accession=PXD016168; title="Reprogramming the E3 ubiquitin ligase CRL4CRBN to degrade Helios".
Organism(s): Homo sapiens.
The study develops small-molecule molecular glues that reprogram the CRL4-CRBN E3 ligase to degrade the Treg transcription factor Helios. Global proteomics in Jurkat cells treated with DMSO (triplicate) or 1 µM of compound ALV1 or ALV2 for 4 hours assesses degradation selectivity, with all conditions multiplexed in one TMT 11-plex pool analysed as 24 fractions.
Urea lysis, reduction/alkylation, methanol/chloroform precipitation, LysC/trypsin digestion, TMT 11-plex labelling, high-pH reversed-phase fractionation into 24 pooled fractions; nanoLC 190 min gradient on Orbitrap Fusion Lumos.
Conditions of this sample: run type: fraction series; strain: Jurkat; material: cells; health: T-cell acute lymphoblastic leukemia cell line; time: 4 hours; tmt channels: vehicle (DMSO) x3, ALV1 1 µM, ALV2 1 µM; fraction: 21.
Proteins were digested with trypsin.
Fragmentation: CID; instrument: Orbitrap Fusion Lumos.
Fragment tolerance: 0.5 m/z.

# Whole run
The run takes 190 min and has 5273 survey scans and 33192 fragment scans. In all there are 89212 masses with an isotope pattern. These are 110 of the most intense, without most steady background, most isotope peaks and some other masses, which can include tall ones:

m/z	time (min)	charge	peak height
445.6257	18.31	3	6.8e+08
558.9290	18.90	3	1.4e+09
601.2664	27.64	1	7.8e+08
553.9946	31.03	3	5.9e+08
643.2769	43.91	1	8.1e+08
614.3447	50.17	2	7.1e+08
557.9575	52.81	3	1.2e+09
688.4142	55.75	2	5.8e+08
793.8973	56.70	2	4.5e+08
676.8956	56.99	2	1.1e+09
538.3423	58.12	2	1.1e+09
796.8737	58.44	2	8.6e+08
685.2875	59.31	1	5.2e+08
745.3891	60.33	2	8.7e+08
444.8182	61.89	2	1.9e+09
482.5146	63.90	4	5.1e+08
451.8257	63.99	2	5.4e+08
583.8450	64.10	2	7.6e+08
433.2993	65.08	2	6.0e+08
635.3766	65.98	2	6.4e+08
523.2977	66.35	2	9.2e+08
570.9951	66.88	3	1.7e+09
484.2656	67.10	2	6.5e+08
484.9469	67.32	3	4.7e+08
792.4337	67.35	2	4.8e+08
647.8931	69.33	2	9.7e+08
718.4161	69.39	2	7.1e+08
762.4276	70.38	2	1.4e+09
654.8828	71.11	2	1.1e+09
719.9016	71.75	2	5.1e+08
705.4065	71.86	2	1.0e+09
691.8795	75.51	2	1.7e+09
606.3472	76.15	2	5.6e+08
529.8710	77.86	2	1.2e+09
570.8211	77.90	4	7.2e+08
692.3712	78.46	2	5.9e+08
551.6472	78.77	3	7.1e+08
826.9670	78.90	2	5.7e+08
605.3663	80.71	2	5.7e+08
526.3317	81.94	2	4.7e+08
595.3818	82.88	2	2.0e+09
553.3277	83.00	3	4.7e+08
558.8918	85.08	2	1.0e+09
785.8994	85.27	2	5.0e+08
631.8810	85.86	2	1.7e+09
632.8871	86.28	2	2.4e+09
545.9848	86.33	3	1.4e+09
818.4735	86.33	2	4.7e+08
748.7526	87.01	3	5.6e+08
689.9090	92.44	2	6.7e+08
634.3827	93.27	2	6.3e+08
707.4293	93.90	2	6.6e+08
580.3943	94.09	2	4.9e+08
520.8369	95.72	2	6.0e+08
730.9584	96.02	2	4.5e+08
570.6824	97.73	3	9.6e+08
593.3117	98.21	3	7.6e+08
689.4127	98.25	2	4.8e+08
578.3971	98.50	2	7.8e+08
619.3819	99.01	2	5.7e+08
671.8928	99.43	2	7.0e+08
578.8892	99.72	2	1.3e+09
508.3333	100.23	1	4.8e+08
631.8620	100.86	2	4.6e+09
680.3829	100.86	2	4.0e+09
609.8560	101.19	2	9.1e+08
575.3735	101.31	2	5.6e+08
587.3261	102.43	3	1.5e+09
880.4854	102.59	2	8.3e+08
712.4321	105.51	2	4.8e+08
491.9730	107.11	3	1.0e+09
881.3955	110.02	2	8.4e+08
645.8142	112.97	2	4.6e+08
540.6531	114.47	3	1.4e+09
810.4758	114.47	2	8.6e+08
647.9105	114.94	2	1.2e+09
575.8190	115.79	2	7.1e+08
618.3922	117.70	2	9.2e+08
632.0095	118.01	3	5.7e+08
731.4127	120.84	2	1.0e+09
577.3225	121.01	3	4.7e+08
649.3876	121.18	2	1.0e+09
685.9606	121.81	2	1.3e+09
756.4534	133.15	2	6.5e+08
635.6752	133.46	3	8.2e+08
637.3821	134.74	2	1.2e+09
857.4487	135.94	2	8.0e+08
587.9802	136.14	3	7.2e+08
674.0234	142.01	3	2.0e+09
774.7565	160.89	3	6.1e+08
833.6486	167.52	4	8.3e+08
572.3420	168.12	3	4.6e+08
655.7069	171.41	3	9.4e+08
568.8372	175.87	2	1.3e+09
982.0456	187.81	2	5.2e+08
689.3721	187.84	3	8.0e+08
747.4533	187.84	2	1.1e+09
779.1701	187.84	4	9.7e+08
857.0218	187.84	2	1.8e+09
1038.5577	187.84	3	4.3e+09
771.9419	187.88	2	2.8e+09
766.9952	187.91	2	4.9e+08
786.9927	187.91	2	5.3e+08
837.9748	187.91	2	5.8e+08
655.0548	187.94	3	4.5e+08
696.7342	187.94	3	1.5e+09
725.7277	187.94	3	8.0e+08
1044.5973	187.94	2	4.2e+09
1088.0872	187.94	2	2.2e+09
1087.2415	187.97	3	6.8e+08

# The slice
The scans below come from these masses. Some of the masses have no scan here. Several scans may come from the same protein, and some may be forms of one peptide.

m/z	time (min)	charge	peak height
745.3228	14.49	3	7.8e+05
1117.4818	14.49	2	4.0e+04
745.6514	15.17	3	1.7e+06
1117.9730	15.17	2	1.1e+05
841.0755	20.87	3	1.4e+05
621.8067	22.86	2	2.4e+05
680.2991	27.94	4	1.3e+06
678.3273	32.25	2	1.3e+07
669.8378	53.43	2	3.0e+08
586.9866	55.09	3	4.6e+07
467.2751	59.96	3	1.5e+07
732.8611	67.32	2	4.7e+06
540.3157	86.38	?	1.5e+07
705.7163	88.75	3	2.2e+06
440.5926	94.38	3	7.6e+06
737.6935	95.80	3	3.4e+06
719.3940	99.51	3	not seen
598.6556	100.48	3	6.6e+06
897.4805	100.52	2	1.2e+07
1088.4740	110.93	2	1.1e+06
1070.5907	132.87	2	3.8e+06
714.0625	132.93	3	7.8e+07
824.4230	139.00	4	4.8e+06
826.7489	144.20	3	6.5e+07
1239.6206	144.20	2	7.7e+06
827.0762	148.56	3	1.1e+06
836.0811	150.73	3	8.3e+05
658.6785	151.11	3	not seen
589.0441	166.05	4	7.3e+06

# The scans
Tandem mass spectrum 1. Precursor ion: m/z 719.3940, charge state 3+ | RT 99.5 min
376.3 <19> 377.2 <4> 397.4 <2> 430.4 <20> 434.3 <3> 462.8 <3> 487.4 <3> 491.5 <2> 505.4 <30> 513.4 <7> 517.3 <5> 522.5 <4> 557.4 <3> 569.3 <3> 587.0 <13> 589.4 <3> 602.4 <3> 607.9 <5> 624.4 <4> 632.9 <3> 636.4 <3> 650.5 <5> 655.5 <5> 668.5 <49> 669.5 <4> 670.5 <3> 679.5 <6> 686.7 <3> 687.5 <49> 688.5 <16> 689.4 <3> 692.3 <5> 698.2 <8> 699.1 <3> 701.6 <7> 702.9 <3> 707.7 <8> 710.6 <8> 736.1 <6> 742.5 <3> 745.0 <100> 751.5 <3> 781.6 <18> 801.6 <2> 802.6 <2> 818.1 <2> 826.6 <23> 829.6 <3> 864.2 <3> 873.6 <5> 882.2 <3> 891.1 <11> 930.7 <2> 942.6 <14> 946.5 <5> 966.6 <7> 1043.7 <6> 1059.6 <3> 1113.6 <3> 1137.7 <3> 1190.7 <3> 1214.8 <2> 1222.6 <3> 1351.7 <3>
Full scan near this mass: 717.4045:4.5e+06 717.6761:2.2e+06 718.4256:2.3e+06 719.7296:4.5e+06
Peak identities: y_1+ at 376.3, y_1+ iso1 at 377.2, b_2+ at 430.4, y_2-H2O+ at 487.4, y_2+ at 505.4, b_8++ at 522.5, y_7++ at 557.4, b_9-H2O++ at 587.0, y_8++ at 607.9, b_10++ at 624.4, y_3-H2O+ at 650.5, y_3+ at 668.5, y_3+ iso1 at 669.5, b_5+ at 742.5, b_12++ at 745.0, y_11++ at 751.5, y_4+ at 781.6, a_6+ at 801.6, b_13++ at 826.6, b_6+ at 829.6, y_13++ at 864.2, b_14++ at 891.1, b_7+ at 942.6, y_6+ at 966.6, b_8+ at 1043.7, y_7+ at 1113.6, b_9+ at 1190.7, y_8+ at 1214.8
ID: [TMT6plex]-TVPQSSLTM[Oxidation]GQLYEK[TMT6plex]
How sure: confident
From: Gamma-aminobutyric acid receptor-associated protein-like 2 (GABARAPL2, P60520)

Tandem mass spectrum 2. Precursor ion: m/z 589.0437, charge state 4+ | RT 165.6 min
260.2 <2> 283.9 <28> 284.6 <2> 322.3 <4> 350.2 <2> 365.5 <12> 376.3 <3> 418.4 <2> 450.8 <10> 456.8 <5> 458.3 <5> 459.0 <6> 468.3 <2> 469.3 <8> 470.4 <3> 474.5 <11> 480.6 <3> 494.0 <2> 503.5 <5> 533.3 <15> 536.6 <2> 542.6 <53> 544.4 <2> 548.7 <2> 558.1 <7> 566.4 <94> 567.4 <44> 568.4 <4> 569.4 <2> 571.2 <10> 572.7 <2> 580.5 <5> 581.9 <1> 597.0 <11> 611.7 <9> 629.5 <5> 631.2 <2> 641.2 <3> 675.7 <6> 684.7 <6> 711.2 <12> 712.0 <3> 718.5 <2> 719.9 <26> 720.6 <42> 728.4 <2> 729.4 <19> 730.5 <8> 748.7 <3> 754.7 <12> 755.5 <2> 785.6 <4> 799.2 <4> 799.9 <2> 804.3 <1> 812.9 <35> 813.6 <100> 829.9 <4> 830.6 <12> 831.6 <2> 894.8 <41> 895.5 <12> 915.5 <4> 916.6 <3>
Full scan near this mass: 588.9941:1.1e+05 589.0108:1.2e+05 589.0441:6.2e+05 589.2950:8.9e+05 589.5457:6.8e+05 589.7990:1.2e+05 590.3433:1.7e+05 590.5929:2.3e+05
Peak identities: y_4++ at 283.9, y_2+ at 322.3, y_5++ at 365.5, y_6++ at 458.3, a_2+ at 468.3, y_3+ at 469.3, y_3+ iso1 at 470.4, b_11+++ at 542.6, y_4+ at 566.4, b_12+++ at 597.0, b_10++ at 719.9, y_5+ at 729.4, y_5+ iso1 at 730.5, y_11++ at 754.7, b_11++ at 812.9, b_12++ at 894.8, y_6+ at 915.5
ID: [TMT6plex]-EHVLHC[Carbamidomethyl]QFSAWYPFFR
How sure: confident
From: Translation initiation factor eIF2 assembly protein (CDC123, O75794)

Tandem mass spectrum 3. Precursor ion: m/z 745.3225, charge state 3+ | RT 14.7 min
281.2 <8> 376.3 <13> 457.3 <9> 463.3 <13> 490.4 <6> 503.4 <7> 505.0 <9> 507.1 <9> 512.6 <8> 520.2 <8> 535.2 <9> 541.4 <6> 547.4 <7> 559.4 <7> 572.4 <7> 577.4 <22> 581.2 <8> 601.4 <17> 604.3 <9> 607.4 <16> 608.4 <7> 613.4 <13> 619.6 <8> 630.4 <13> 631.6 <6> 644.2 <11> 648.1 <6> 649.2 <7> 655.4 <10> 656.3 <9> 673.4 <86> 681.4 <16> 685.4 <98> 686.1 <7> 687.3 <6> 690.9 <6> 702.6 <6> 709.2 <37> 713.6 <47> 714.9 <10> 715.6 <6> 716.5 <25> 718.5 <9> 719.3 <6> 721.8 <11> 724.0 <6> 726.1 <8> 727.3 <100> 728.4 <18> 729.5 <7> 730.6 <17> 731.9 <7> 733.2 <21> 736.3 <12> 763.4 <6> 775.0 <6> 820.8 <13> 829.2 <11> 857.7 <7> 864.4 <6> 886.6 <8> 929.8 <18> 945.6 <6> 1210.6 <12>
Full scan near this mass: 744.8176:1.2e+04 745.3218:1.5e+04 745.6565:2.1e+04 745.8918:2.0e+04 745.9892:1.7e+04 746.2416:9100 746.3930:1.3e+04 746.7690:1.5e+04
Peak identities: y_1+ at 376.3, y_2+ at 463.3, y_3-NH3+ at 503.4, y_8++ at 512.6, y_3+ at 520.2, b_8++ at 541.4, y_4-H2O+ at 559.4, y_4+ or y_9++ at 577.4, b_10++ at 685.4, b_11-H2O++ or y_12-H2O++ at 727.3, y_12++ or b_11++ at 736.3, b_13++ at 829.2, y_7+ at 864.4, b_15++ at 886.6, b_16++ at 929.8, y_16++ at 945.6, b_9+ at 1210.6
ID: [TMT6plex]-DC[Carbamidomethyl]SNGC[Carbamidomethyl]SAEC[Carbamidomethyl]TGEGGSK[TMT6plex]
How sure: confident
From: Branched-chain-amino-acid aminotransferase, cytosolic (BCAT1, P54687)

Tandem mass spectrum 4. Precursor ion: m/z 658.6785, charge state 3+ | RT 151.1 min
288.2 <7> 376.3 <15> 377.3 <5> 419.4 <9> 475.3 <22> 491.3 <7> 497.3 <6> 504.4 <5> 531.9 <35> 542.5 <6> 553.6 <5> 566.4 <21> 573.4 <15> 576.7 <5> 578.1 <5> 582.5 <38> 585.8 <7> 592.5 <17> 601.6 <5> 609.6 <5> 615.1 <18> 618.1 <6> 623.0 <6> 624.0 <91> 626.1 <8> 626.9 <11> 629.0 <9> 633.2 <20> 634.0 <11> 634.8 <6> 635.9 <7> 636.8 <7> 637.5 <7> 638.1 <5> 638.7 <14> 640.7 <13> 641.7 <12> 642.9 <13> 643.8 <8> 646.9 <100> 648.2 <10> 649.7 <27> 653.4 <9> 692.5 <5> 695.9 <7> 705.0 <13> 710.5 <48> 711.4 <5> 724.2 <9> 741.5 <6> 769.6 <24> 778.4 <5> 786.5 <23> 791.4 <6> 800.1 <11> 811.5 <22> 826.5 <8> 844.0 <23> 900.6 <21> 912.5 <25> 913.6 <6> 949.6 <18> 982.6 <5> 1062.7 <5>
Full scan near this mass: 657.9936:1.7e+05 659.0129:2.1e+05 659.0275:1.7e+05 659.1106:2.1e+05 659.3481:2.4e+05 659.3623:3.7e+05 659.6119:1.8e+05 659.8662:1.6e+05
Peak identities: y_2+ at 288.2, y_3+ at 419.4, b_7++ at 475.3, y_9-H2O++ at 504.4, b_8++ at 531.9, y_4+ at 566.4, b_9-H2O++ at 573.4, b_9++ or b_4-H2O+ at 582.5, b_10-H2O++ at 624.0, b_10++ at 633.2, y_5+ at 653.4, y_6-H2O+ at 692.5, b_12-H2O++ at 695.9, b_12++ at 705.0, y_6+ at 710.5, y_6+ iso1 at 711.4, b_13-H2O++ at 769.6, b_6+ at 786.5, y_7+ at 811.5, b_14++ at 844.0, b_15++ at 900.6, y_8+ at 912.5, y_8+ iso1 at 913.6, b_7+ at 949.6, b_8+ at 1062.7
ID: [TMT6plex]-TAPTGEYLTTGSFMIR
How sure: confident
From: Ribosome quality control complex subunit NEMF (NEMF, O60524)

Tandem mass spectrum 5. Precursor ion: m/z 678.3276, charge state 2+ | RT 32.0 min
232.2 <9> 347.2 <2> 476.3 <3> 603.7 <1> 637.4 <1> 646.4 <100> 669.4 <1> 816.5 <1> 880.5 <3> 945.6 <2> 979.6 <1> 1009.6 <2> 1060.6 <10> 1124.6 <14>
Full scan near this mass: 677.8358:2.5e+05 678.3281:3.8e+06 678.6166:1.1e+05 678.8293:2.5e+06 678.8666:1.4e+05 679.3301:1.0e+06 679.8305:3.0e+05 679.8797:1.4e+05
Peak identities: y_2+ at 232.2, y_3+ at 347.2, y_8+ at 979.6, b_6+ at 1009.6, b_7+ at 1124.6
ID: [TMT6plex]-M[Oxidation]VQFEEN[Deamidated]GR
How sure: confident
From: T-complex protein 1 subunit gamma (CCT3, P49368)

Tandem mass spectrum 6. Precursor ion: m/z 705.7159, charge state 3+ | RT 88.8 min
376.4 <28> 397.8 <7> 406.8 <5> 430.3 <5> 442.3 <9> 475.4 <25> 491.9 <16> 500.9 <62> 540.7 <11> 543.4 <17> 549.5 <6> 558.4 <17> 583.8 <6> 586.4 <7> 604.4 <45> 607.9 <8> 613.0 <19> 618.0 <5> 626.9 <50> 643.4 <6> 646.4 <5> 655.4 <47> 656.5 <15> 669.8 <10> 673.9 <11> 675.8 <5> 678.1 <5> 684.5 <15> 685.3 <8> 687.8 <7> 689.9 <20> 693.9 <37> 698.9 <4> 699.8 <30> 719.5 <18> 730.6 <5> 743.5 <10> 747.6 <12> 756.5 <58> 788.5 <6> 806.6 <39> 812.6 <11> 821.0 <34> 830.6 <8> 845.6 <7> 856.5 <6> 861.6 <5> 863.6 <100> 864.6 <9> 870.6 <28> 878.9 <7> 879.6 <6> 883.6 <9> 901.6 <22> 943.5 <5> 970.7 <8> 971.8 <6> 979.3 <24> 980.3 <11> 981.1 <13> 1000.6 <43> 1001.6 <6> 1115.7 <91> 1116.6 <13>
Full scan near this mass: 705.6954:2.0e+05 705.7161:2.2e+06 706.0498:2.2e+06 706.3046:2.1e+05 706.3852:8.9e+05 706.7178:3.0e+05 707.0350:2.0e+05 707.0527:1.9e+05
Peak identities: y_1+ at 376.4, b_2+ at 430.3, y_2+ at 475.4, b_8++ at 500.9, b_3+ at 543.4, y_8++ or b_9++ at 558.4, y_3+ at 604.4, y_9++ at 607.9, b_10-H2O++ at 618.0, b_10++ at 626.9, y_10++ at 643.4, b_11-H2O++ at 646.4, b_11++ at 655.4, b_12++ at 698.9, precursor-H2O+++ at 699.8, y_4+ at 719.5, y_12++ at 730.6, b_5+ at 743.5, b_13-H2O++ at 747.6, b_13++ at 756.5, y_5-H2O+ at 788.5, y_5+ at 806.6, b_6-H2O+ at 812.6, b_14++ at 821.0, b_6+ at 830.6, y_6-H2O+ at 845.6, b_15-H2O++ at 861.6, y_6+ at 863.6, y_6+ iso1 at 864.6, y_15++ at 878.9, b_7-H2O+ at 883.6, b_7+ at 901.6, y_7+ at 1000.6, y_7+ iso1 at 1001.6, b_9+ or y_8+ at 1115.7
ID: [TMT6plex]-EALLSSAVDHGSDEVK[TMT6plex]
How sure: confident
From: T-complex protein 1 subunit beta (CCT2, P78371)

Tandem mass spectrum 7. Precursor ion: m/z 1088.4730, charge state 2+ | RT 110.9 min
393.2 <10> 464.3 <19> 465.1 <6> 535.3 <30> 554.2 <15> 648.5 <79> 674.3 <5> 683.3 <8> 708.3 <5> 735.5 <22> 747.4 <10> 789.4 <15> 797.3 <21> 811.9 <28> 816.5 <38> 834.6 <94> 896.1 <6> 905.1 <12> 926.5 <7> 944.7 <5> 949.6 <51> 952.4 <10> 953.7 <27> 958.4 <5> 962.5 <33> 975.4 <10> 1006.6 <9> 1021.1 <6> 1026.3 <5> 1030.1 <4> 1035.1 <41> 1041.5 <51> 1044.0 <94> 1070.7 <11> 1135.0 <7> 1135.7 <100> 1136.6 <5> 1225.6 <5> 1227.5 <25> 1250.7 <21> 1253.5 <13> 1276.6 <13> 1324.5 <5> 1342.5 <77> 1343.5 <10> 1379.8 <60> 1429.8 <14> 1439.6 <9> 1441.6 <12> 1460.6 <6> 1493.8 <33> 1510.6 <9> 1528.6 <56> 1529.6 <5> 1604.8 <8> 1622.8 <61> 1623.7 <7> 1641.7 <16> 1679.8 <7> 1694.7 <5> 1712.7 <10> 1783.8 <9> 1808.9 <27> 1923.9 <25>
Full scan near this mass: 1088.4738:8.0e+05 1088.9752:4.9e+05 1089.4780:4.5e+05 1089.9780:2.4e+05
Peak identities: b_1+ at 393.2, b_2+ at 464.3, b_2+ iso1 at 465.1, b_3+ at 535.3, y_5+ at 554.2, b_4+ at 648.5, y_6+ at 683.3, b_5+ at 735.5, y_7+ at 797.3, b_6-H2O+ at 816.5, b_6+ at 834.6, y_8+ at 926.5, b_7+ at 949.6, b_8+ at 1006.6, y_9+ at 1041.5, b_9+ at 1135.7, b_9+ iso1 at 1136.6, y_11+ at 1227.5, b_10+ at 1250.7, y_12-H2O+ at 1324.5, y_12+ at 1342.5, y_12+ iso1 at 1343.5, b_11+ at 1379.8, y_13+ at 1441.6, b_12+ at 1493.8, y_14-H2O+ at 1510.6, y_14+ at 1528.6, y_14+ iso1 at 1529.6, b_13-H2O+ at 1604.8, b_13+ at 1622.8, y_15+ at 1641.7, b_14+ at 1679.8, y_16-H2O+ at 1694.7, y_16+ at 1712.7, y_17+ at 1783.8, b_15+ at 1808.9, b_16+ at 1923.9
ID: [TMT6plex]-YAALSVDGEDENEGEDYA
How sure: confident
From: Eukaryotic translation initiation factor 4B (EIF4B, P23588)

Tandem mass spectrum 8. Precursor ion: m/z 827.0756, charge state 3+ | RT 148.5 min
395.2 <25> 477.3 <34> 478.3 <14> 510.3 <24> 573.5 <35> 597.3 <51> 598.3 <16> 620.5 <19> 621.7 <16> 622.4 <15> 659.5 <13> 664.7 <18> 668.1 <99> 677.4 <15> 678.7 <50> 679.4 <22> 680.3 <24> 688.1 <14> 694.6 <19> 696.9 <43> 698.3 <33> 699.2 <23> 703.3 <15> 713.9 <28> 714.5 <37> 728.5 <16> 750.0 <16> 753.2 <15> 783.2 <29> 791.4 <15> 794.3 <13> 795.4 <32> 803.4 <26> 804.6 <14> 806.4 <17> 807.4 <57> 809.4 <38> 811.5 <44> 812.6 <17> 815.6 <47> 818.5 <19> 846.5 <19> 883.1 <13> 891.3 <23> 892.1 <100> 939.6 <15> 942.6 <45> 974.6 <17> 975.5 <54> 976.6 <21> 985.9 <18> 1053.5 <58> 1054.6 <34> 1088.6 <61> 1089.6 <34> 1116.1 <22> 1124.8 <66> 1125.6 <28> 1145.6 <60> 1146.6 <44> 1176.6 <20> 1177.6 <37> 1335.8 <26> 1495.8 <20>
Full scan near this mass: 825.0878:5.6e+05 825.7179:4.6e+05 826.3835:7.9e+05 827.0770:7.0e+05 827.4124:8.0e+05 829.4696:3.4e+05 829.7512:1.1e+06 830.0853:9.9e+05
Peak identities: y_3+ at 395.2, y_4+ at 510.3, y_5+ at 597.3, y_5+ iso1 at 598.3, b_4+ at 620.5, b_10++ at 621.7, y_12++ at 668.1, b_11++ at 678.7, y_6-H2O+ at 680.3, y_6+ at 698.3, b_12++ at 713.9, y_14++ at 753.2, y_7+ at 811.5, y_7+ iso1 at 812.6, b_6+ at 846.5, y_8+ at 939.6, b_7+ at 975.5, b_7+ iso1 at 976.6, b_17++ at 985.9, y_9+ at 1053.5, y_9+ iso1 at 1054.6, b_8+ at 1088.6, b_8+ iso1 at 1089.6, b_19++ at 1124.8, b_9+ at 1145.6, b_9+ iso1 at 1146.6
ID: [TMT6plex]-SN[Deamidated]TSPEELGPLANQLTSDYGR
How sure: fairly confident
From: Talin-1 (TLN1, Q9Y490)

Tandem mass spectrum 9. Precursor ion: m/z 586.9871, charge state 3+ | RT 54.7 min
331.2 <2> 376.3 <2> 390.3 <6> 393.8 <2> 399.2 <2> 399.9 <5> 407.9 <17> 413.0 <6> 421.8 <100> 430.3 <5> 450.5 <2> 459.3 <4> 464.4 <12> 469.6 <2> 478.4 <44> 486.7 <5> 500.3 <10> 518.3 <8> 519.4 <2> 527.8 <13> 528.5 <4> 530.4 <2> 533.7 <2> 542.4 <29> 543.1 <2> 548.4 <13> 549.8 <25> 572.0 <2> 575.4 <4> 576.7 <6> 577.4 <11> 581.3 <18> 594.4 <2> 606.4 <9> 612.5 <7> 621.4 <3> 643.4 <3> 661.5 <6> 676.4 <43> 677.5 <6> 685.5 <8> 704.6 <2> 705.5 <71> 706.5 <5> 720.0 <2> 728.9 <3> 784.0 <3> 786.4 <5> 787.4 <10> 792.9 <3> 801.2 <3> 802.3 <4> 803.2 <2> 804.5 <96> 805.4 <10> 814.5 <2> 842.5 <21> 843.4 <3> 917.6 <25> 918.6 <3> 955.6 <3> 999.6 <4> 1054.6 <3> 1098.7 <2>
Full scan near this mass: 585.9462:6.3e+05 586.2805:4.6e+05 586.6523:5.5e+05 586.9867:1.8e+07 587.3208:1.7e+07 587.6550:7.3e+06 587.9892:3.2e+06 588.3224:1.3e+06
Peak identities: y_3+ at 390.3, b_5++ at 421.8, b_2+ at 430.3, y_8++ at 459.3, b_6++ at 478.4, y_4-H2O+ at 500.3, y_4+ at 518.3, y_4+ iso1 at 519.4, y_9++ at 527.8, b_7++ at 542.4, b_3+ at 577.4, precursor-H2O+++ at 581.3, b_9++ at 621.4, y_6+ at 676.4, b_10++ at 685.5, b_4+ at 705.5, b_4+ iso1 at 706.5, b_12-H2O++ at 784.0, y_7-H2O+ at 786.4, y_7-NH3+ at 787.4, y_7+ at 804.5, y_7+ iso1 at 805.4, a_5+ at 814.5, b_5+ at 842.5, b_5+ iso1 at 843.4, y_8+ at 917.6, y_8+ iso1 at 918.6, b_6+ at 955.6, y_9+ at 1054.6
ID: [TMT6plex]-SIFQHIQSAQSQR
How sure: confident
From: Thyroid hormone receptor-associated protein 3 (THRAP3, Q9Y2W1)

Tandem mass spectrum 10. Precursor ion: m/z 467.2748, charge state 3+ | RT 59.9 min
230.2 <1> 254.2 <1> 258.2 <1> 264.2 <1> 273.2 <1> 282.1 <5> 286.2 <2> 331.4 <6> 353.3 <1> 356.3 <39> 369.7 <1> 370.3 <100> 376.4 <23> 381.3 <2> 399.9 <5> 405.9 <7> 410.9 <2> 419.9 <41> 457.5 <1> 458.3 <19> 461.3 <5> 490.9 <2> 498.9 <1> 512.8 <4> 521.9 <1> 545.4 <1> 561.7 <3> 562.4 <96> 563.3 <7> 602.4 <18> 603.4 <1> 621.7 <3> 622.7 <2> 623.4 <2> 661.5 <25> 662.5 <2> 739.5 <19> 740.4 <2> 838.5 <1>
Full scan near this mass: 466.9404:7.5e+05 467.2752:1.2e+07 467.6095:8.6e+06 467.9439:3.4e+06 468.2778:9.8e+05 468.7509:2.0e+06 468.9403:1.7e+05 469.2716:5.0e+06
Peak identities: y_5+++ at 286.2, y_3++ at 331.4, b_5++ at 370.3, y_1+ at 376.4, y_4++ at 399.9, b_6-H2O++ at 410.9, b_6++ at 419.9, b_2+ at 458.3, precursor-H2O+++ at 461.3, b_7++ at 512.8, y_2+ at 562.4, y_2+ iso1 at 563.3, b_4+ at 602.4, b_4+ iso1 at 603.4, y_3+ at 661.5, y_3+ iso1 at 662.5, b_5+ at 739.5, b_5+ iso1 at 740.4, b_6+ at 838.5
ID: [TMT6plex]-LDSGHVWK[TMT6plex]
How sure: confident
From: FYVE, RhoGEF and PH domain-containing protein 3 (FGD3, Q5JSP0)

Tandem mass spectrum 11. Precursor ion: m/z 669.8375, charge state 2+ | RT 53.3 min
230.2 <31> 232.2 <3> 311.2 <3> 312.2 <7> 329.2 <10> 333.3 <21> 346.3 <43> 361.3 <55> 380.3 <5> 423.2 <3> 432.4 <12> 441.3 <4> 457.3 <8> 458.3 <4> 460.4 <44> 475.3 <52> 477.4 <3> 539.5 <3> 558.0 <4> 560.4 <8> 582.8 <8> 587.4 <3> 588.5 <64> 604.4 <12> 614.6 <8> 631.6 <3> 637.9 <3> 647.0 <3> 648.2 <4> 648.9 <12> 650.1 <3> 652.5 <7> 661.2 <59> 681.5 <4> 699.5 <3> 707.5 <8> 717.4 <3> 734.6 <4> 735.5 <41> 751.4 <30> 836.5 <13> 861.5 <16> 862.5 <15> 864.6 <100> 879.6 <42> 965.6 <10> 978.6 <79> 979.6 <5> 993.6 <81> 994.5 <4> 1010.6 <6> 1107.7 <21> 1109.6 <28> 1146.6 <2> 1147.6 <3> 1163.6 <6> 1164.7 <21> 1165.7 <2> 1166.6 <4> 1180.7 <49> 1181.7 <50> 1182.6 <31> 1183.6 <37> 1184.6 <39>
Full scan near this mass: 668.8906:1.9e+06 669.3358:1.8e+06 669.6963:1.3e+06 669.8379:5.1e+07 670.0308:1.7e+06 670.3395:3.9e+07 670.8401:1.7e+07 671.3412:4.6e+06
Peak identities: y_2+ at 232.2, y_3-NH3+ at 329.2, a_1+ at 333.3, y_3+ at 346.3, b_1+ at 361.3, a_2+ at 432.4, y_4-H2O+ at 457.3, b_2+ at 460.4, y_4+ at 475.3, a_3+ at 560.4, y_5-NH3+ at 587.4, b_3+ at 588.5, y_5+ at 604.4, precursor-H2O++ at 661.2, a_4+ at 707.5, b_4-H2O+ at 717.4, b_4+ at 735.5, y_6+ at 751.4, a_5+ at 836.5, y_7-H2O+ at 861.5, b_5+ at 864.6, y_7+ at 879.6, a_6+ at 965.6, y_8+ at 978.6, y_8+ iso1 at 979.6, b_6+ at 993.6, b_6+ iso1 at 994.5, b_7+ at 1107.7, b_8-H2O+ at 1146.6, b_8-NH3+ at 1147.6, b_8+ at 1164.7, b_8+ iso1 at 1165.7
ID: [TMT6plex]-MVQFEENGR
How sure: confident
From: T-complex protein 1 subunit gamma (CCT3, P49368)

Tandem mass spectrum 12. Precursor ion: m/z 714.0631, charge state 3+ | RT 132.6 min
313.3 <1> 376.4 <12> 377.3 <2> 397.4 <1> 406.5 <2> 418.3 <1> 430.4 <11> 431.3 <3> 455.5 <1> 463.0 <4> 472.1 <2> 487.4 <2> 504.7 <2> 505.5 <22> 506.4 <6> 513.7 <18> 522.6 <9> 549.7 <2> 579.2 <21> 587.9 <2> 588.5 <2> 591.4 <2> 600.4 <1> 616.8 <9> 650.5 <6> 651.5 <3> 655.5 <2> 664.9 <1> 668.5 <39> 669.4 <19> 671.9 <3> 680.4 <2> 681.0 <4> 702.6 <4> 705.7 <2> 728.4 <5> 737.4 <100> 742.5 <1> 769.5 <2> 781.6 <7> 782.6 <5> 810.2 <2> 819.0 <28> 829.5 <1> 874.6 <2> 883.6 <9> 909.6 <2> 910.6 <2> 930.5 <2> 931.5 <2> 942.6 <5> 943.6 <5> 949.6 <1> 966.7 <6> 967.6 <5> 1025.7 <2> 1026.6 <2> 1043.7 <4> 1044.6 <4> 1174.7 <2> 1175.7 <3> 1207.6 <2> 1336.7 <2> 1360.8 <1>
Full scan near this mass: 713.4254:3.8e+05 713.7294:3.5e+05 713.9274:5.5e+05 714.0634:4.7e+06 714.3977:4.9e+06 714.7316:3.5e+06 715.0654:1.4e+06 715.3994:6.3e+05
Relative to scan 1, the neutral mass is about 15.99 Da lighter. The peaks in common include that scan's b_7+, b_8+, b_8++, y_1+, y_2+, y_3+, y_4+ and y_6+. Moved by the same mass, divided by the ion's charge: that scan's b_9+ to 1174.7, b_10++ to 616.8, b_12++ to 737.4.
Peak identities: y_1+ at 376.4, y_1+ iso1 at 377.3, b_2+ at 430.4, b_2+ iso1 at 431.3, b_7-H2O++ at 463.0, y_2-H2O+ at 487.4, y_2+ at 505.5, y_2+ iso1 at 506.4, b_8-H2O++ at 513.7, b_8++ at 522.6, b_9-H2O++ at 579.2, b_9++ at 587.9, b_10++ at 616.8, y_3-H2O+ at 650.5, b_4+ at 655.5, y_3+ at 668.5, y_3+ iso1 at 669.4, b_11++ at 680.4, b_12++ at 737.4, y_4+ at 781.6, y_4+ iso1 at 782.6, b_7+ at 942.6, y_6+ at 966.7, b_8-H2O+ at 1025.7, b_8+ at 1043.7, b_9+ at 1174.7
ID: [TMT6plex]-TVPQSSLTMGQLYEK[TMT6plex]
How sure: confident
From: Gamma-aminobutyric acid receptor-associated protein-like 2 (GABARAPL2, P60520)

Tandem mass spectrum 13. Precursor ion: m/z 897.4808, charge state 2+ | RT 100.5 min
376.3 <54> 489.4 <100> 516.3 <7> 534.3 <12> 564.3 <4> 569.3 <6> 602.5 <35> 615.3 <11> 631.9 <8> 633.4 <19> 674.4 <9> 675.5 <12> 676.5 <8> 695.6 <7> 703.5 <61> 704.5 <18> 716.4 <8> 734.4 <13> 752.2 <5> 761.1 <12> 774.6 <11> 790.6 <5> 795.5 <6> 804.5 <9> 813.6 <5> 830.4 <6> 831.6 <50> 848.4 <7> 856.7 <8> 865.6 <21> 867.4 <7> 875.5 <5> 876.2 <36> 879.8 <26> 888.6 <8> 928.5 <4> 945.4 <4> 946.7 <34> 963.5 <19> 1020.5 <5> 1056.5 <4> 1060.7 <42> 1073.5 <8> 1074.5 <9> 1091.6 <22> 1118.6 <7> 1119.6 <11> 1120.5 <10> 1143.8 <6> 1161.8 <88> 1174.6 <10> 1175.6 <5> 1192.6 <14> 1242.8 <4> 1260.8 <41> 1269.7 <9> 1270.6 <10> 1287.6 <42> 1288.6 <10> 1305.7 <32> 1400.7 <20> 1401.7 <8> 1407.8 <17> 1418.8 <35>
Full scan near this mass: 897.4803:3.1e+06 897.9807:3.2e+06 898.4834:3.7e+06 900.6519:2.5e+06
Peak identities: y_1+ at 376.3, y_2+ at 489.4, b_5-H2O+ at 516.3, b_5+ at 534.3, y_3+ at 602.5, b_6-H2O+ at 615.3, b_6+ at 633.4, y_11-H2O++ at 695.6, y_4+ at 703.5, b_7-H2O+ at 716.4, b_7+ at 734.4, y_12++ at 761.1, y_5+ at 774.6, y_13-H2O++ at 795.5, y_13++ at 804.5, y_6-H2O+ at 813.6, b_8-H2O+ at 830.4, y_6+ at 831.6, b_8+ at 848.4, precursor-H2O++ at 888.6, y_7-H2O+ at 928.5, b_9-H2O+ at 945.4, y_7+ at 946.7, b_9+ at 963.5, b_10+ at 1020.5, y_8+ at 1060.7, b_11-H2O+ at 1073.5, b_11-NH3+ at 1074.5, b_11+ at 1091.6, y_9-H2O+ at 1143.8, y_9+ at 1161.8, b_12-H2O+ at 1174.6, b_12+ at 1192.6, y_10-H2O+ at 1242.8, y_10+ at 1260.8, b_13-H2O+ at 1287.6, b_13+ at 1305.7, b_14-H2O+ at 1400.7, y_11+ at 1407.8, b_14+ at 1418.8
ID: DASLM[Oxidation]VTNDGATILK[TMT6plex]
How sure: confident
From: T-complex protein 1 subunit beta (CCT2, P78371)

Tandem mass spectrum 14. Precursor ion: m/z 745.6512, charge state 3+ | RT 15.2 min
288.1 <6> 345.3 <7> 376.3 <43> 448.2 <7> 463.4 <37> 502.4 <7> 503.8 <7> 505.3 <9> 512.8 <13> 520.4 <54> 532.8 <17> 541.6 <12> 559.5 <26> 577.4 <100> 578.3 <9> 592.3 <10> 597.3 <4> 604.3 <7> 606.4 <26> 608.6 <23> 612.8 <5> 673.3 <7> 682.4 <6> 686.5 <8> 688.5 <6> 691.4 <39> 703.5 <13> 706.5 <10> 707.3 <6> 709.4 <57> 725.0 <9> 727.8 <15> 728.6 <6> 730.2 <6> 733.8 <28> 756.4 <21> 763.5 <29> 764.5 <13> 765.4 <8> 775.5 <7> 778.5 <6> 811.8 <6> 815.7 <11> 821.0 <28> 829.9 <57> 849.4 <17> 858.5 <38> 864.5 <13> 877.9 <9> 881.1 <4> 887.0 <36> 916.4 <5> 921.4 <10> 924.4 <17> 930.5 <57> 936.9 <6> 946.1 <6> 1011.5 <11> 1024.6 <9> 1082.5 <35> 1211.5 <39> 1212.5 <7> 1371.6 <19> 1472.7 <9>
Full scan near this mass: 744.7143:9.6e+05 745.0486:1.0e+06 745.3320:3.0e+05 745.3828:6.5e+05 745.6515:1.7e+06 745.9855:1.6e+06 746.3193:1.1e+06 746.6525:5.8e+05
Against scan 3, the neutral mass is about 0.99 Da heavier. Recurring here: scan 3's b_8++, b_15++, y_1+, y_2+, y_3+, y_7+, y_8++ and y_16++.
Peak identities: b_1+ at 345.3, y_1+ at 376.3, y_2+ at 463.4, y_3-H2O+ at 502.4, y_8-H2O++ at 503.8, b_2+ at 505.3, y_8++ at 512.8, y_3+ at 520.4, b_8-H2O++ at 532.8, b_8++ at 541.6, y_4-H2O+ at 559.5, y_4+ at 577.4, y_4+ iso1 at 578.3, b_3+ at 592.3, b_9-H2O++ at 597.3, b_9++ at 606.4, y_10++ at 612.8, b_10++ at 686.5, y_5-H2O+ at 688.5, y_5+ at 706.5, y_6+ at 763.5, b_13-H2O++ at 821.0, b_13++ at 829.9, b_14-H2O++ at 849.4, b_14++ at 858.5, y_7+ at 864.5, b_15-H2O++ at 877.9, b_15++ at 887.0, b_16-H2O++ at 921.4, b_6+ at 924.4, b_16++ at 930.5, y_16-H2O++ at 936.9, y_16++ at 946.1, b_7+ at 1011.5, y_8+ at 1024.6, b_8+ at 1082.5, b_9+ at 1211.5, b_9+ iso1 at 1212.5, b_10+ at 1371.6, b_11+ at 1472.7
ID: [TMT6plex]-DC[Carbamidomethyl]SN[Deamidated]GC[Carbamidomethyl]SAEC[Carbamidomethyl]TGEGGSK[TMT6plex]
How sure: confident
From: Branched-chain-amino-acid aminotransferase, cytosolic (BCAT1, P54687)

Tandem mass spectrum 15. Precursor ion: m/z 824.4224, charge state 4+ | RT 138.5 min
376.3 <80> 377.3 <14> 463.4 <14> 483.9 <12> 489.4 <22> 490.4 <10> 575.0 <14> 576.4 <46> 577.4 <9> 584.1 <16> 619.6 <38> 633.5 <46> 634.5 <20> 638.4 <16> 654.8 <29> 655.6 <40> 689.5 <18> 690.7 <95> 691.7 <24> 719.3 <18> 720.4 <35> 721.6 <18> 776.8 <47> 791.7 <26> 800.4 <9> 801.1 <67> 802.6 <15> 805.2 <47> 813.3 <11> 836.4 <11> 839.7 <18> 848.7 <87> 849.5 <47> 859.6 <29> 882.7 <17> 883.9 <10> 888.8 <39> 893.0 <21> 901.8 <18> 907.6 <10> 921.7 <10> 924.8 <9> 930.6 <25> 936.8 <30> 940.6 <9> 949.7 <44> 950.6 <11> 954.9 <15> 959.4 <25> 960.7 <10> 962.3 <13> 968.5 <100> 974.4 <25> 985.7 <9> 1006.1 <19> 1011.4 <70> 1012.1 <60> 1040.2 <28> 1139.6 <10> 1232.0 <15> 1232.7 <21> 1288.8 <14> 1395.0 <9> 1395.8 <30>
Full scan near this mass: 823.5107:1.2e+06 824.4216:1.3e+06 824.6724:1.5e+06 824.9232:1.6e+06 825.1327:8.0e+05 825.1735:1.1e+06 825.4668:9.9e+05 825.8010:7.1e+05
Peak identities: y_1+ at 376.3, y_1+ iso1 at 377.3, b_7++ at 483.9, y_2+ at 489.4, y_2+ iso1 at 490.4, y_3+ at 576.4, y_3+ iso1 at 577.4, b_9++ at 584.1, b_10++ at 619.6, y_4+ at 633.5, y_4+ iso1 at 634.5, b_12++ at 690.7, y_5+ at 720.4, y_5+ iso1 at 721.6, b_14++ at 776.8, b_15++ at 805.2, b_16++ at 848.7, b_18++ at 954.9, b_19++ at 1011.4, b_24++ at 1232.0
ID: [TMT6plex]-AHC[Carbamidomethyl]GDPVSLAAAGDGSPDIGPTGELSGSLK[TMT6plex]
How sure: confident
From: FYVE, RhoGEF and PH domain-containing protein 3 (FGD3, Q5JSP0)

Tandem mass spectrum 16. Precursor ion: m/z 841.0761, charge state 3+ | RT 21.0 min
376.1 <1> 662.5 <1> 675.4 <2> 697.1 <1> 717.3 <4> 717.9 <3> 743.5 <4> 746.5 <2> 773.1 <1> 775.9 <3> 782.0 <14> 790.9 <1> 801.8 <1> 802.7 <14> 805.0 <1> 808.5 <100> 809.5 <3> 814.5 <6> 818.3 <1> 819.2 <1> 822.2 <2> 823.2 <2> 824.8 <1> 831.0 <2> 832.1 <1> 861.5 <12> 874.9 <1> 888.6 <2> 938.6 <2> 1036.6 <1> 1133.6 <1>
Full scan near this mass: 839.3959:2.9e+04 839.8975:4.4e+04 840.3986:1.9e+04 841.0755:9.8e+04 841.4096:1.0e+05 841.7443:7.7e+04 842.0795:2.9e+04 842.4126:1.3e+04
Peak identities: no assignments
ID: not identified

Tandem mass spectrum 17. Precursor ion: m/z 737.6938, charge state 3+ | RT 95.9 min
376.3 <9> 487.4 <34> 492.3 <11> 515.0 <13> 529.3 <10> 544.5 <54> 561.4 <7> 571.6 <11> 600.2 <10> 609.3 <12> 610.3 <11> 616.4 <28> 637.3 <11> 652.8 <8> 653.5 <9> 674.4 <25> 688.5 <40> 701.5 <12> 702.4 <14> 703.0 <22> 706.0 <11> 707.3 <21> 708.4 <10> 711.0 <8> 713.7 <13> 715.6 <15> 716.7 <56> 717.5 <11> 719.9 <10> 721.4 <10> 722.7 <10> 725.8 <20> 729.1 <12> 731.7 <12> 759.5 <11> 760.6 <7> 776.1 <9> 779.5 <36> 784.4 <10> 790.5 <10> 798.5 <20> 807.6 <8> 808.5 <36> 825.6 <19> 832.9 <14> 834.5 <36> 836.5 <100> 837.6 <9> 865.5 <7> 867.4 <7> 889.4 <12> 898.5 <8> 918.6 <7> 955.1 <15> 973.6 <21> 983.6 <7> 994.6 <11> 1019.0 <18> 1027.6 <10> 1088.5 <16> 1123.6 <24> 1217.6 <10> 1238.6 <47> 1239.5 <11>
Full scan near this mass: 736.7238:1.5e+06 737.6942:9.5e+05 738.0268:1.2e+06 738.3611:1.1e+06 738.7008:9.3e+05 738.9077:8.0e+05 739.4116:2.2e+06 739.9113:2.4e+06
Peak identities: y_8++ at 487.4, y_4+ at 529.3, b_3+ at 544.5, y_10++ at 609.3, y_5+ at 616.4, b_9++ at 688.5, y_11++ at 702.4, b_10++ at 716.7, y_6+ at 779.5, b_11++ at 798.5, b_5+ at 808.5, b_12-H2O++ at 832.9, y_13++ at 834.5, y_7+ at 836.5, y_7+ iso1 at 837.6, b_13-H2O++ at 889.4, b_13++ at 898.5, b_14++ at 955.1, y_8+ at 973.6, b_6+ at 994.6, b_15++ at 1019.0, y_9+ at 1088.5, b_7+ at 1123.6, y_10+ at 1217.6, b_8+ at 1238.6, b_8+ iso1 at 1239.5
ID: [TMT6plex]-AQDYTWEDHGYSLIQR
How sure: confident
From: Sestrin-2 (SESN2, P58004)

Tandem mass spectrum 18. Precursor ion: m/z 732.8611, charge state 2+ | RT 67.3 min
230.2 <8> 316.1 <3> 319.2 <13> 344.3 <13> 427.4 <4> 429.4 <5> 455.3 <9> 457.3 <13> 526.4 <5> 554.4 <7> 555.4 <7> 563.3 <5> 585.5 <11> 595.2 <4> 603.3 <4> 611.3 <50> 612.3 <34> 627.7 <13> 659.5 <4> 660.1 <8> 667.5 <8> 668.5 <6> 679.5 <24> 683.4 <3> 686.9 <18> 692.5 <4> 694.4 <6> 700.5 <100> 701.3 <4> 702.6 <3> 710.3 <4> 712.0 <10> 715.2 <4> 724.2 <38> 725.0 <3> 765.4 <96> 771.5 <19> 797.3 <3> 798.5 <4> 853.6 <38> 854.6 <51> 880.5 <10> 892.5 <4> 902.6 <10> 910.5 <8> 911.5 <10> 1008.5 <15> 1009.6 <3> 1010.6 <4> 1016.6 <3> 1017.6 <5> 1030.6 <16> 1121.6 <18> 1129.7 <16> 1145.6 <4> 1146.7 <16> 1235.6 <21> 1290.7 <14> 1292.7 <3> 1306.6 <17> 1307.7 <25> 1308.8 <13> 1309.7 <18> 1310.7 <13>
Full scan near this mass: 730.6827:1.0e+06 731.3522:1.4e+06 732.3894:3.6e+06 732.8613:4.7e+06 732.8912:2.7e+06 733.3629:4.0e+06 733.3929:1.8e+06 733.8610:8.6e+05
Peak identities: a_1+ at 316.1, b_1+ at 344.3, a_2+ at 429.4, b_2+ at 457.3, y_4+ at 563.3, b_3+ at 585.5, b_4-NH3+ at 683.4, y_5+ at 694.4, b_4+ at 700.5, b_4+ iso1 at 701.3, precursor-H2O++ at 724.2, y_6+ at 765.4, b_5+ at 771.5, y_7+ at 880.5, b_6+ at 902.6, y_8+ at 1008.5, y_8+ iso1 at 1009.6, y_9+ at 1121.6, b_9+ at 1290.7
ID: [TMT6plex]-NLQDAMQ[Deamidated]VC[Carbamidomethyl]R
How sure: fairly confident
From: T-complex protein 1 subunit gamma (CCT3, P49368)

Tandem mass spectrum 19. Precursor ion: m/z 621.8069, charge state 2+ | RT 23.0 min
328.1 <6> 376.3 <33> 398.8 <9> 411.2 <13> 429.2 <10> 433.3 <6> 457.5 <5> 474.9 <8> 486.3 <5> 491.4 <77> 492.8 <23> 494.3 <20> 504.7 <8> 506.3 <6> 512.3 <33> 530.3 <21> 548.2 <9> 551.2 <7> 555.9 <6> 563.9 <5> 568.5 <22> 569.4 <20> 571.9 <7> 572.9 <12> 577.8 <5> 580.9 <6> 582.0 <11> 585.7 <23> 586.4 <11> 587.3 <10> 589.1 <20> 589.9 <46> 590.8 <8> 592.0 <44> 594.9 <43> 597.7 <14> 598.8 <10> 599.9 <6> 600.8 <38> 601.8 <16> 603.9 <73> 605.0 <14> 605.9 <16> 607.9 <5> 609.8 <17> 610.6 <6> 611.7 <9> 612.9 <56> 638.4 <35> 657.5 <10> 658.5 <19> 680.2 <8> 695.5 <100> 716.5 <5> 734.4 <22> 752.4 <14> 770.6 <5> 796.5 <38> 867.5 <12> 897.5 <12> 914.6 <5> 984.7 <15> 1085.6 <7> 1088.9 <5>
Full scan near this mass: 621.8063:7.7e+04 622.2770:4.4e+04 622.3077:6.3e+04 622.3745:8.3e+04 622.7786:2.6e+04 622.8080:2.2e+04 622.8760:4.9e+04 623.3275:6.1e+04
Peak identities: b_3-H2O+ at 328.1, y_1+ at 376.3, y_5++ at 398.8, b_4-H2O+ at 429.2, y_2+ at 491.4, y_7++ at 492.8, b_5-H2O+ at 530.3, b_5+ at 548.2, precursor-H2O++ at 612.9, y_3+ at 638.4, y_4+ at 695.5, b_7-H2O+ at 734.4, b_7+ at 752.4, y_5+ at 796.5, b_8+ at 867.5, y_6+ at 897.5, y_7+ at 984.7
ID: EESTTGFDK[TMT6plex]
How sure: confident
From: Thyroid hormone receptor-associated protein 3 (THRAP3, Q9Y2W1)

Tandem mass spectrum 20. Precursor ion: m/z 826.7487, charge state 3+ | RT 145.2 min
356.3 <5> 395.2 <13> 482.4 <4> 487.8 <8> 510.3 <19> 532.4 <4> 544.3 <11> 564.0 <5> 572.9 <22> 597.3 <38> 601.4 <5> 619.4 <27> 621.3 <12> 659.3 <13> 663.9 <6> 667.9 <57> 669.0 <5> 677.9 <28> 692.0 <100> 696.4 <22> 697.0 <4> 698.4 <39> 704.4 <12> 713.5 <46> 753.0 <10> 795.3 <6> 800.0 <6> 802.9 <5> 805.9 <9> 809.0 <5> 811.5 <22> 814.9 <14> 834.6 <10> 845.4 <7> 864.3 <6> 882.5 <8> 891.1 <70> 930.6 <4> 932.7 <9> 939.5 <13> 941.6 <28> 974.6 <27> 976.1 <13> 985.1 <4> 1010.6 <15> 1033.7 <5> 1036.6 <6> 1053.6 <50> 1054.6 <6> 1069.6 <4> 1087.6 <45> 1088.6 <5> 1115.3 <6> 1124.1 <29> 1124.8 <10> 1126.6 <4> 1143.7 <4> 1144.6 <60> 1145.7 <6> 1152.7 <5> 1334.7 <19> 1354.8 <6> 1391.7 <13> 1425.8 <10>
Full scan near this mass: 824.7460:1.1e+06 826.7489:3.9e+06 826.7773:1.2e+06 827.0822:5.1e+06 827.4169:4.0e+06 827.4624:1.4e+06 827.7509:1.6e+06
Relative to scan 8, the neutral mass is about 0.98 Da lighter. Shared peaks include scan 8's y_4+, y_5+, y_6+, y_7+, y_8+, y_9+, y_12++ and y_14++.
Peak identities: y_3+ at 395.2, b_7++ at 487.8, y_4+ at 510.3, b_3+ at 532.4, b_8++ at 544.3, b_9++ at 572.9, y_5+ at 597.3, b_4-H2O+ at 601.4, b_4+ or y_11++ at 619.4, b_10++ at 621.3, y_12++ at 667.9, b_11++ at 677.9, y_13++ at 696.4, y_6+ at 698.4, b_12-H2O++ at 704.4, b_12++ at 713.5, y_14++ at 753.0, y_7+ at 811.5, b_14++ at 834.6, b_6+ at 845.4, b_15++ at 891.1, y_17++ at 930.6, b_16-H2O++ at 932.7, y_8+ at 939.5, b_16++ at 941.6, b_7+ at 974.6, b_17-H2O++ at 976.1, b_17++ at 985.1, b_18-H2O++ at 1033.7, y_9-NH3+ at 1036.6, y_9+ at 1053.6, y_9+ iso1 at 1054.6, b_8-H2O+ at 1069.6, b_8+ at 1087.6, b_8+ iso1 at 1088.6, b_19-H2O++ at 1115.3, b_19++ at 1124.1, b_9-H2O+ at 1126.6, b_20-H2O++ at 1143.7, b_9+ at 1144.6, b_9+ iso1 at 1145.7, b_20++ at 1152.7, y_12+ at 1334.7, b_11+ at 1354.8, y_13+ at 1391.7, b_12+ at 1425.8
ID: [TMT6plex]-SNTSPEELGPLANQLTSDYGR
How sure: confident
From: Talin-1 (TLN1, Q9Y490)

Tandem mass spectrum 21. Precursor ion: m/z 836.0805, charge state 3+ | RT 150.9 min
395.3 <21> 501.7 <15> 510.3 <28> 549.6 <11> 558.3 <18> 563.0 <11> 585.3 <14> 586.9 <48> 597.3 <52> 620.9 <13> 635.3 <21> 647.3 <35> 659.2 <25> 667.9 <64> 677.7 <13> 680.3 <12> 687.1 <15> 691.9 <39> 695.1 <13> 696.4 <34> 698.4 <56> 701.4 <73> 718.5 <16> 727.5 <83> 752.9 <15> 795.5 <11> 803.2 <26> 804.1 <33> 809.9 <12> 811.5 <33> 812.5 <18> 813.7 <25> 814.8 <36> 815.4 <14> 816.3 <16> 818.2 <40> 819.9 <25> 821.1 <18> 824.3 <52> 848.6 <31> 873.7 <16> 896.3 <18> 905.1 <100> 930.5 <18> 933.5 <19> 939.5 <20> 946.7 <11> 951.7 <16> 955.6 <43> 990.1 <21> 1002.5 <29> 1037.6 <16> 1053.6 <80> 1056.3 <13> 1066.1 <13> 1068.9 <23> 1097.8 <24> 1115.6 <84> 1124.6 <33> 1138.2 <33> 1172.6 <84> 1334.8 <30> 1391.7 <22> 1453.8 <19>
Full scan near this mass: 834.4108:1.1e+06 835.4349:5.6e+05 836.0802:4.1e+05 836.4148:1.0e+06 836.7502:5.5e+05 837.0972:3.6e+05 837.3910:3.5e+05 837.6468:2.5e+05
Peak identities: y_3+ at 395.3, y_4+ at 510.3, y_10++ at 563.0, y_5+ at 597.3, b_10++ at 635.3, b_4+ at 647.3, y_12++ at 667.9, y_6-H2O+ at 680.3, b_11++ at 691.9, y_13++ at 696.4, y_6+ at 698.4, b_12-H2O++ at 718.5, b_12++ at 727.5, y_14++ at 752.9, y_7+ at 811.5, y_7+ iso1 at 812.5, b_14++ at 848.6, b_15++ at 905.1, y_17++ at 930.5, y_8+ at 939.5, b_16-H2O++ at 946.7, b_16++ at 955.6, b_17-H2O++ at 990.1, b_7+ at 1002.5, y_9+ at 1053.6, b_8+ at 1115.6, y_10+ at 1124.6, b_19++ at 1138.2, b_9+ at 1172.6, y_12+ at 1334.8, y_13+ at 1391.7, b_12+ at 1453.8
ID: [TMT6plex]-SNTS[Formyl]PEELGPLANQLTSDYGR
How sure: doubtful
Also possible: [TMT6plex]-S[Formyl]NTSPEELGPLANQLTSDYGR [doubtful]; [TMT6plex]-SNT[Formyl]SPEELGPLANQLTSDYGR [doubtful]
From: Talin-1 (TLN1, Q9Y490)

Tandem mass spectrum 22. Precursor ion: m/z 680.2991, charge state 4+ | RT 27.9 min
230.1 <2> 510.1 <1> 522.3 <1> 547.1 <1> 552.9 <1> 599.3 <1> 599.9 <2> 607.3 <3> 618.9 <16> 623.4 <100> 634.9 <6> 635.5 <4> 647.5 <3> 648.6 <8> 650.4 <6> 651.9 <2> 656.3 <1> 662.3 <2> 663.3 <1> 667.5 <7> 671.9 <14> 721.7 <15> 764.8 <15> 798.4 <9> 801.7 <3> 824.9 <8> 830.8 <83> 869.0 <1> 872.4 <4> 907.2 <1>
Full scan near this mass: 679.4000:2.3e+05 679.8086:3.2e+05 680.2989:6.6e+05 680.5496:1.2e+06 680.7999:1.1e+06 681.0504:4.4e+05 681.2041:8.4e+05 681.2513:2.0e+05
Peak identities: b_2+ at 230.1, y_13+++ at 607.3, y_9++ at 634.9, y_14+++ at 650.4, b_11-H2O++ at 667.5, y_16+++ at 721.7, y_11++ or y_17+++ at 764.8, y_18+++ at 798.4, y_19+++ at 830.8, a_8+ at 872.4
ID: DNPTEDVEYQC[Carbamidomethyl]VADNC[Carbamidomethyl]HSHAK[TMT6plex]
How sure: confident
From: Platelet endothelial cell adhesion molecule (PECAM1, P16284)

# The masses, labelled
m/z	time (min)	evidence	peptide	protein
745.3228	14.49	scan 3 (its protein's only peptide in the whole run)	[TMT6plex]-DC[Carbamidomethyl]SNGC[Carbamidomethyl]SAEC[Carbamidomethyl]TGEGGSK[TMT6plex]	BCAT1 (rests on one peptide)
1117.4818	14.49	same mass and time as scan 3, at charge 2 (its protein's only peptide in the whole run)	[TMT6plex]-DC[Carbamidomethyl]SNGC[Carbamidomethyl]SAEC[Carbamidomethyl]TGEGGSK[TMT6plex]	BCAT1 (rests on one peptide)
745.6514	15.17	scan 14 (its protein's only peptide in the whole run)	[TMT6plex]-DC[Carbamidomethyl]SN[Deamidated]GC[Carbamidomethyl]SAEC[Carbamidomethyl]TGEGGSK[TMT6plex]	BCAT1 (rests on one peptide)
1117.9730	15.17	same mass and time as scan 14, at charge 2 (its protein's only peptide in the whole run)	[TMT6plex]-DC[Carbamidomethyl]SN[Deamidated]GC[Carbamidomethyl]SAEC[Carbamidomethyl]TGEGGSK[TMT6plex]	BCAT1 (rests on one peptide)
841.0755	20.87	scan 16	unknown	-
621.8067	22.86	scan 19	EESTTGFDK[TMT6plex]	THRAP3
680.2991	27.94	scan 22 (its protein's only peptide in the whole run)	DNPTEDVEYQC[Carbamidomethyl]VADNC[Carbamidomethyl]HSHAK[TMT6plex]	PECAM1 (rests on one peptide)
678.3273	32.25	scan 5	[TMT6plex]-M[Oxidation]VQFEEN[Deamidated]GR	CCT3
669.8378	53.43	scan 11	[TMT6plex]-MVQFEENGR	CCT3
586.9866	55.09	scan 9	[TMT6plex]-SIFQHIQSAQSQR	THRAP3
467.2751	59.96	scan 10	[TMT6plex]-LDSGHVWK[TMT6plex]	FGD3
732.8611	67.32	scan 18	[TMT6plex]-NLQDAMQ[Deamidated]VC[Carbamidomethyl]R	CCT3
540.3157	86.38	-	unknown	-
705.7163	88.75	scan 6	[TMT6plex]-EALLSSAVDHGSDEVK[TMT6plex]	CCT2
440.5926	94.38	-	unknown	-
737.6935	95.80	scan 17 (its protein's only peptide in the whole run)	[TMT6plex]-AQDYTWEDHGYSLIQR	SESN2 (rests on one peptide)
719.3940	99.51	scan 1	[TMT6plex]-TVPQSSLTM[Oxidation]GQLYEK[TMT6plex]	GABARAPL2
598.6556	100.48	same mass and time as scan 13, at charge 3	DASLM[Oxidation]VTNDGATILK[TMT6plex]	CCT2
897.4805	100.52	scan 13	DASLM[Oxidation]VTNDGATILK[TMT6plex]	CCT2
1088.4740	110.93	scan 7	[TMT6plex]-YAALSVDGEDENEGEDYA	EIF4B
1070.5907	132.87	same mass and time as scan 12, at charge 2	[TMT6plex]-TVPQSSLTMGQLYEK[TMT6plex]	GABARAPL2
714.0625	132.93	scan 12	[TMT6plex]-TVPQSSLTMGQLYEK[TMT6plex]	GABARAPL2
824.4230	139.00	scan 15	[TMT6plex]-AHC[Carbamidomethyl]GDPVSLAAAGDGSPDIGPTGELSGSLK[TMT6plex]	FGD3
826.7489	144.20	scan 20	[TMT6plex]-SNTSPEELGPLANQLTSDYGR	TLN1
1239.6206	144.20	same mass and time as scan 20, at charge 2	[TMT6plex]-SNTSPEELGPLANQLTSDYGR	TLN1
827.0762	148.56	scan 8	[TMT6plex]-SN[Deamidated]TSPEELGPLANQLTSDYGR	TLN1
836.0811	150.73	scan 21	[TMT6plex]-SNTS[Formyl]PEELGPLANQLTSDYGR (site uncertain)	TLN1
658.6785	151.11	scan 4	[TMT6plex]-TAPTGEYLTTGSFMIR	NEMF
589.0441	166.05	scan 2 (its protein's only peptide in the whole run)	[TMT6plex]-EHVLHC[Carbamidomethyl]QFSAWYPFFR	CDC123 (rests on one peptide)

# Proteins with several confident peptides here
- Scans 5, 11 and 18: 2 peptides of T-complex protein 1 subunit gamma (CCT3, P49368). These scans cover residues 182-190 and 390-399 of its 545 residues.
- Scans 6 and 13: 2 peptides of T-complex protein 1 subunit beta (CCT2, P78371). These scans cover residues 58-72 and 139-154 of its 535 residues.
- Scans 9 and 19: 2 peptides of Thyroid hormone receptor-associated protein 3 (THRAP3, Q9Y2W1). These scans cover residues 609-621 and 803-811 of its 955 residues.
- Scans 10 and 15: 2 peptides of FYVE, RhoGEF and PH domain-containing protein 3 (FGD3, Q5JSP0). These scans cover residues 41-70 and 666-673 of its 725 residues.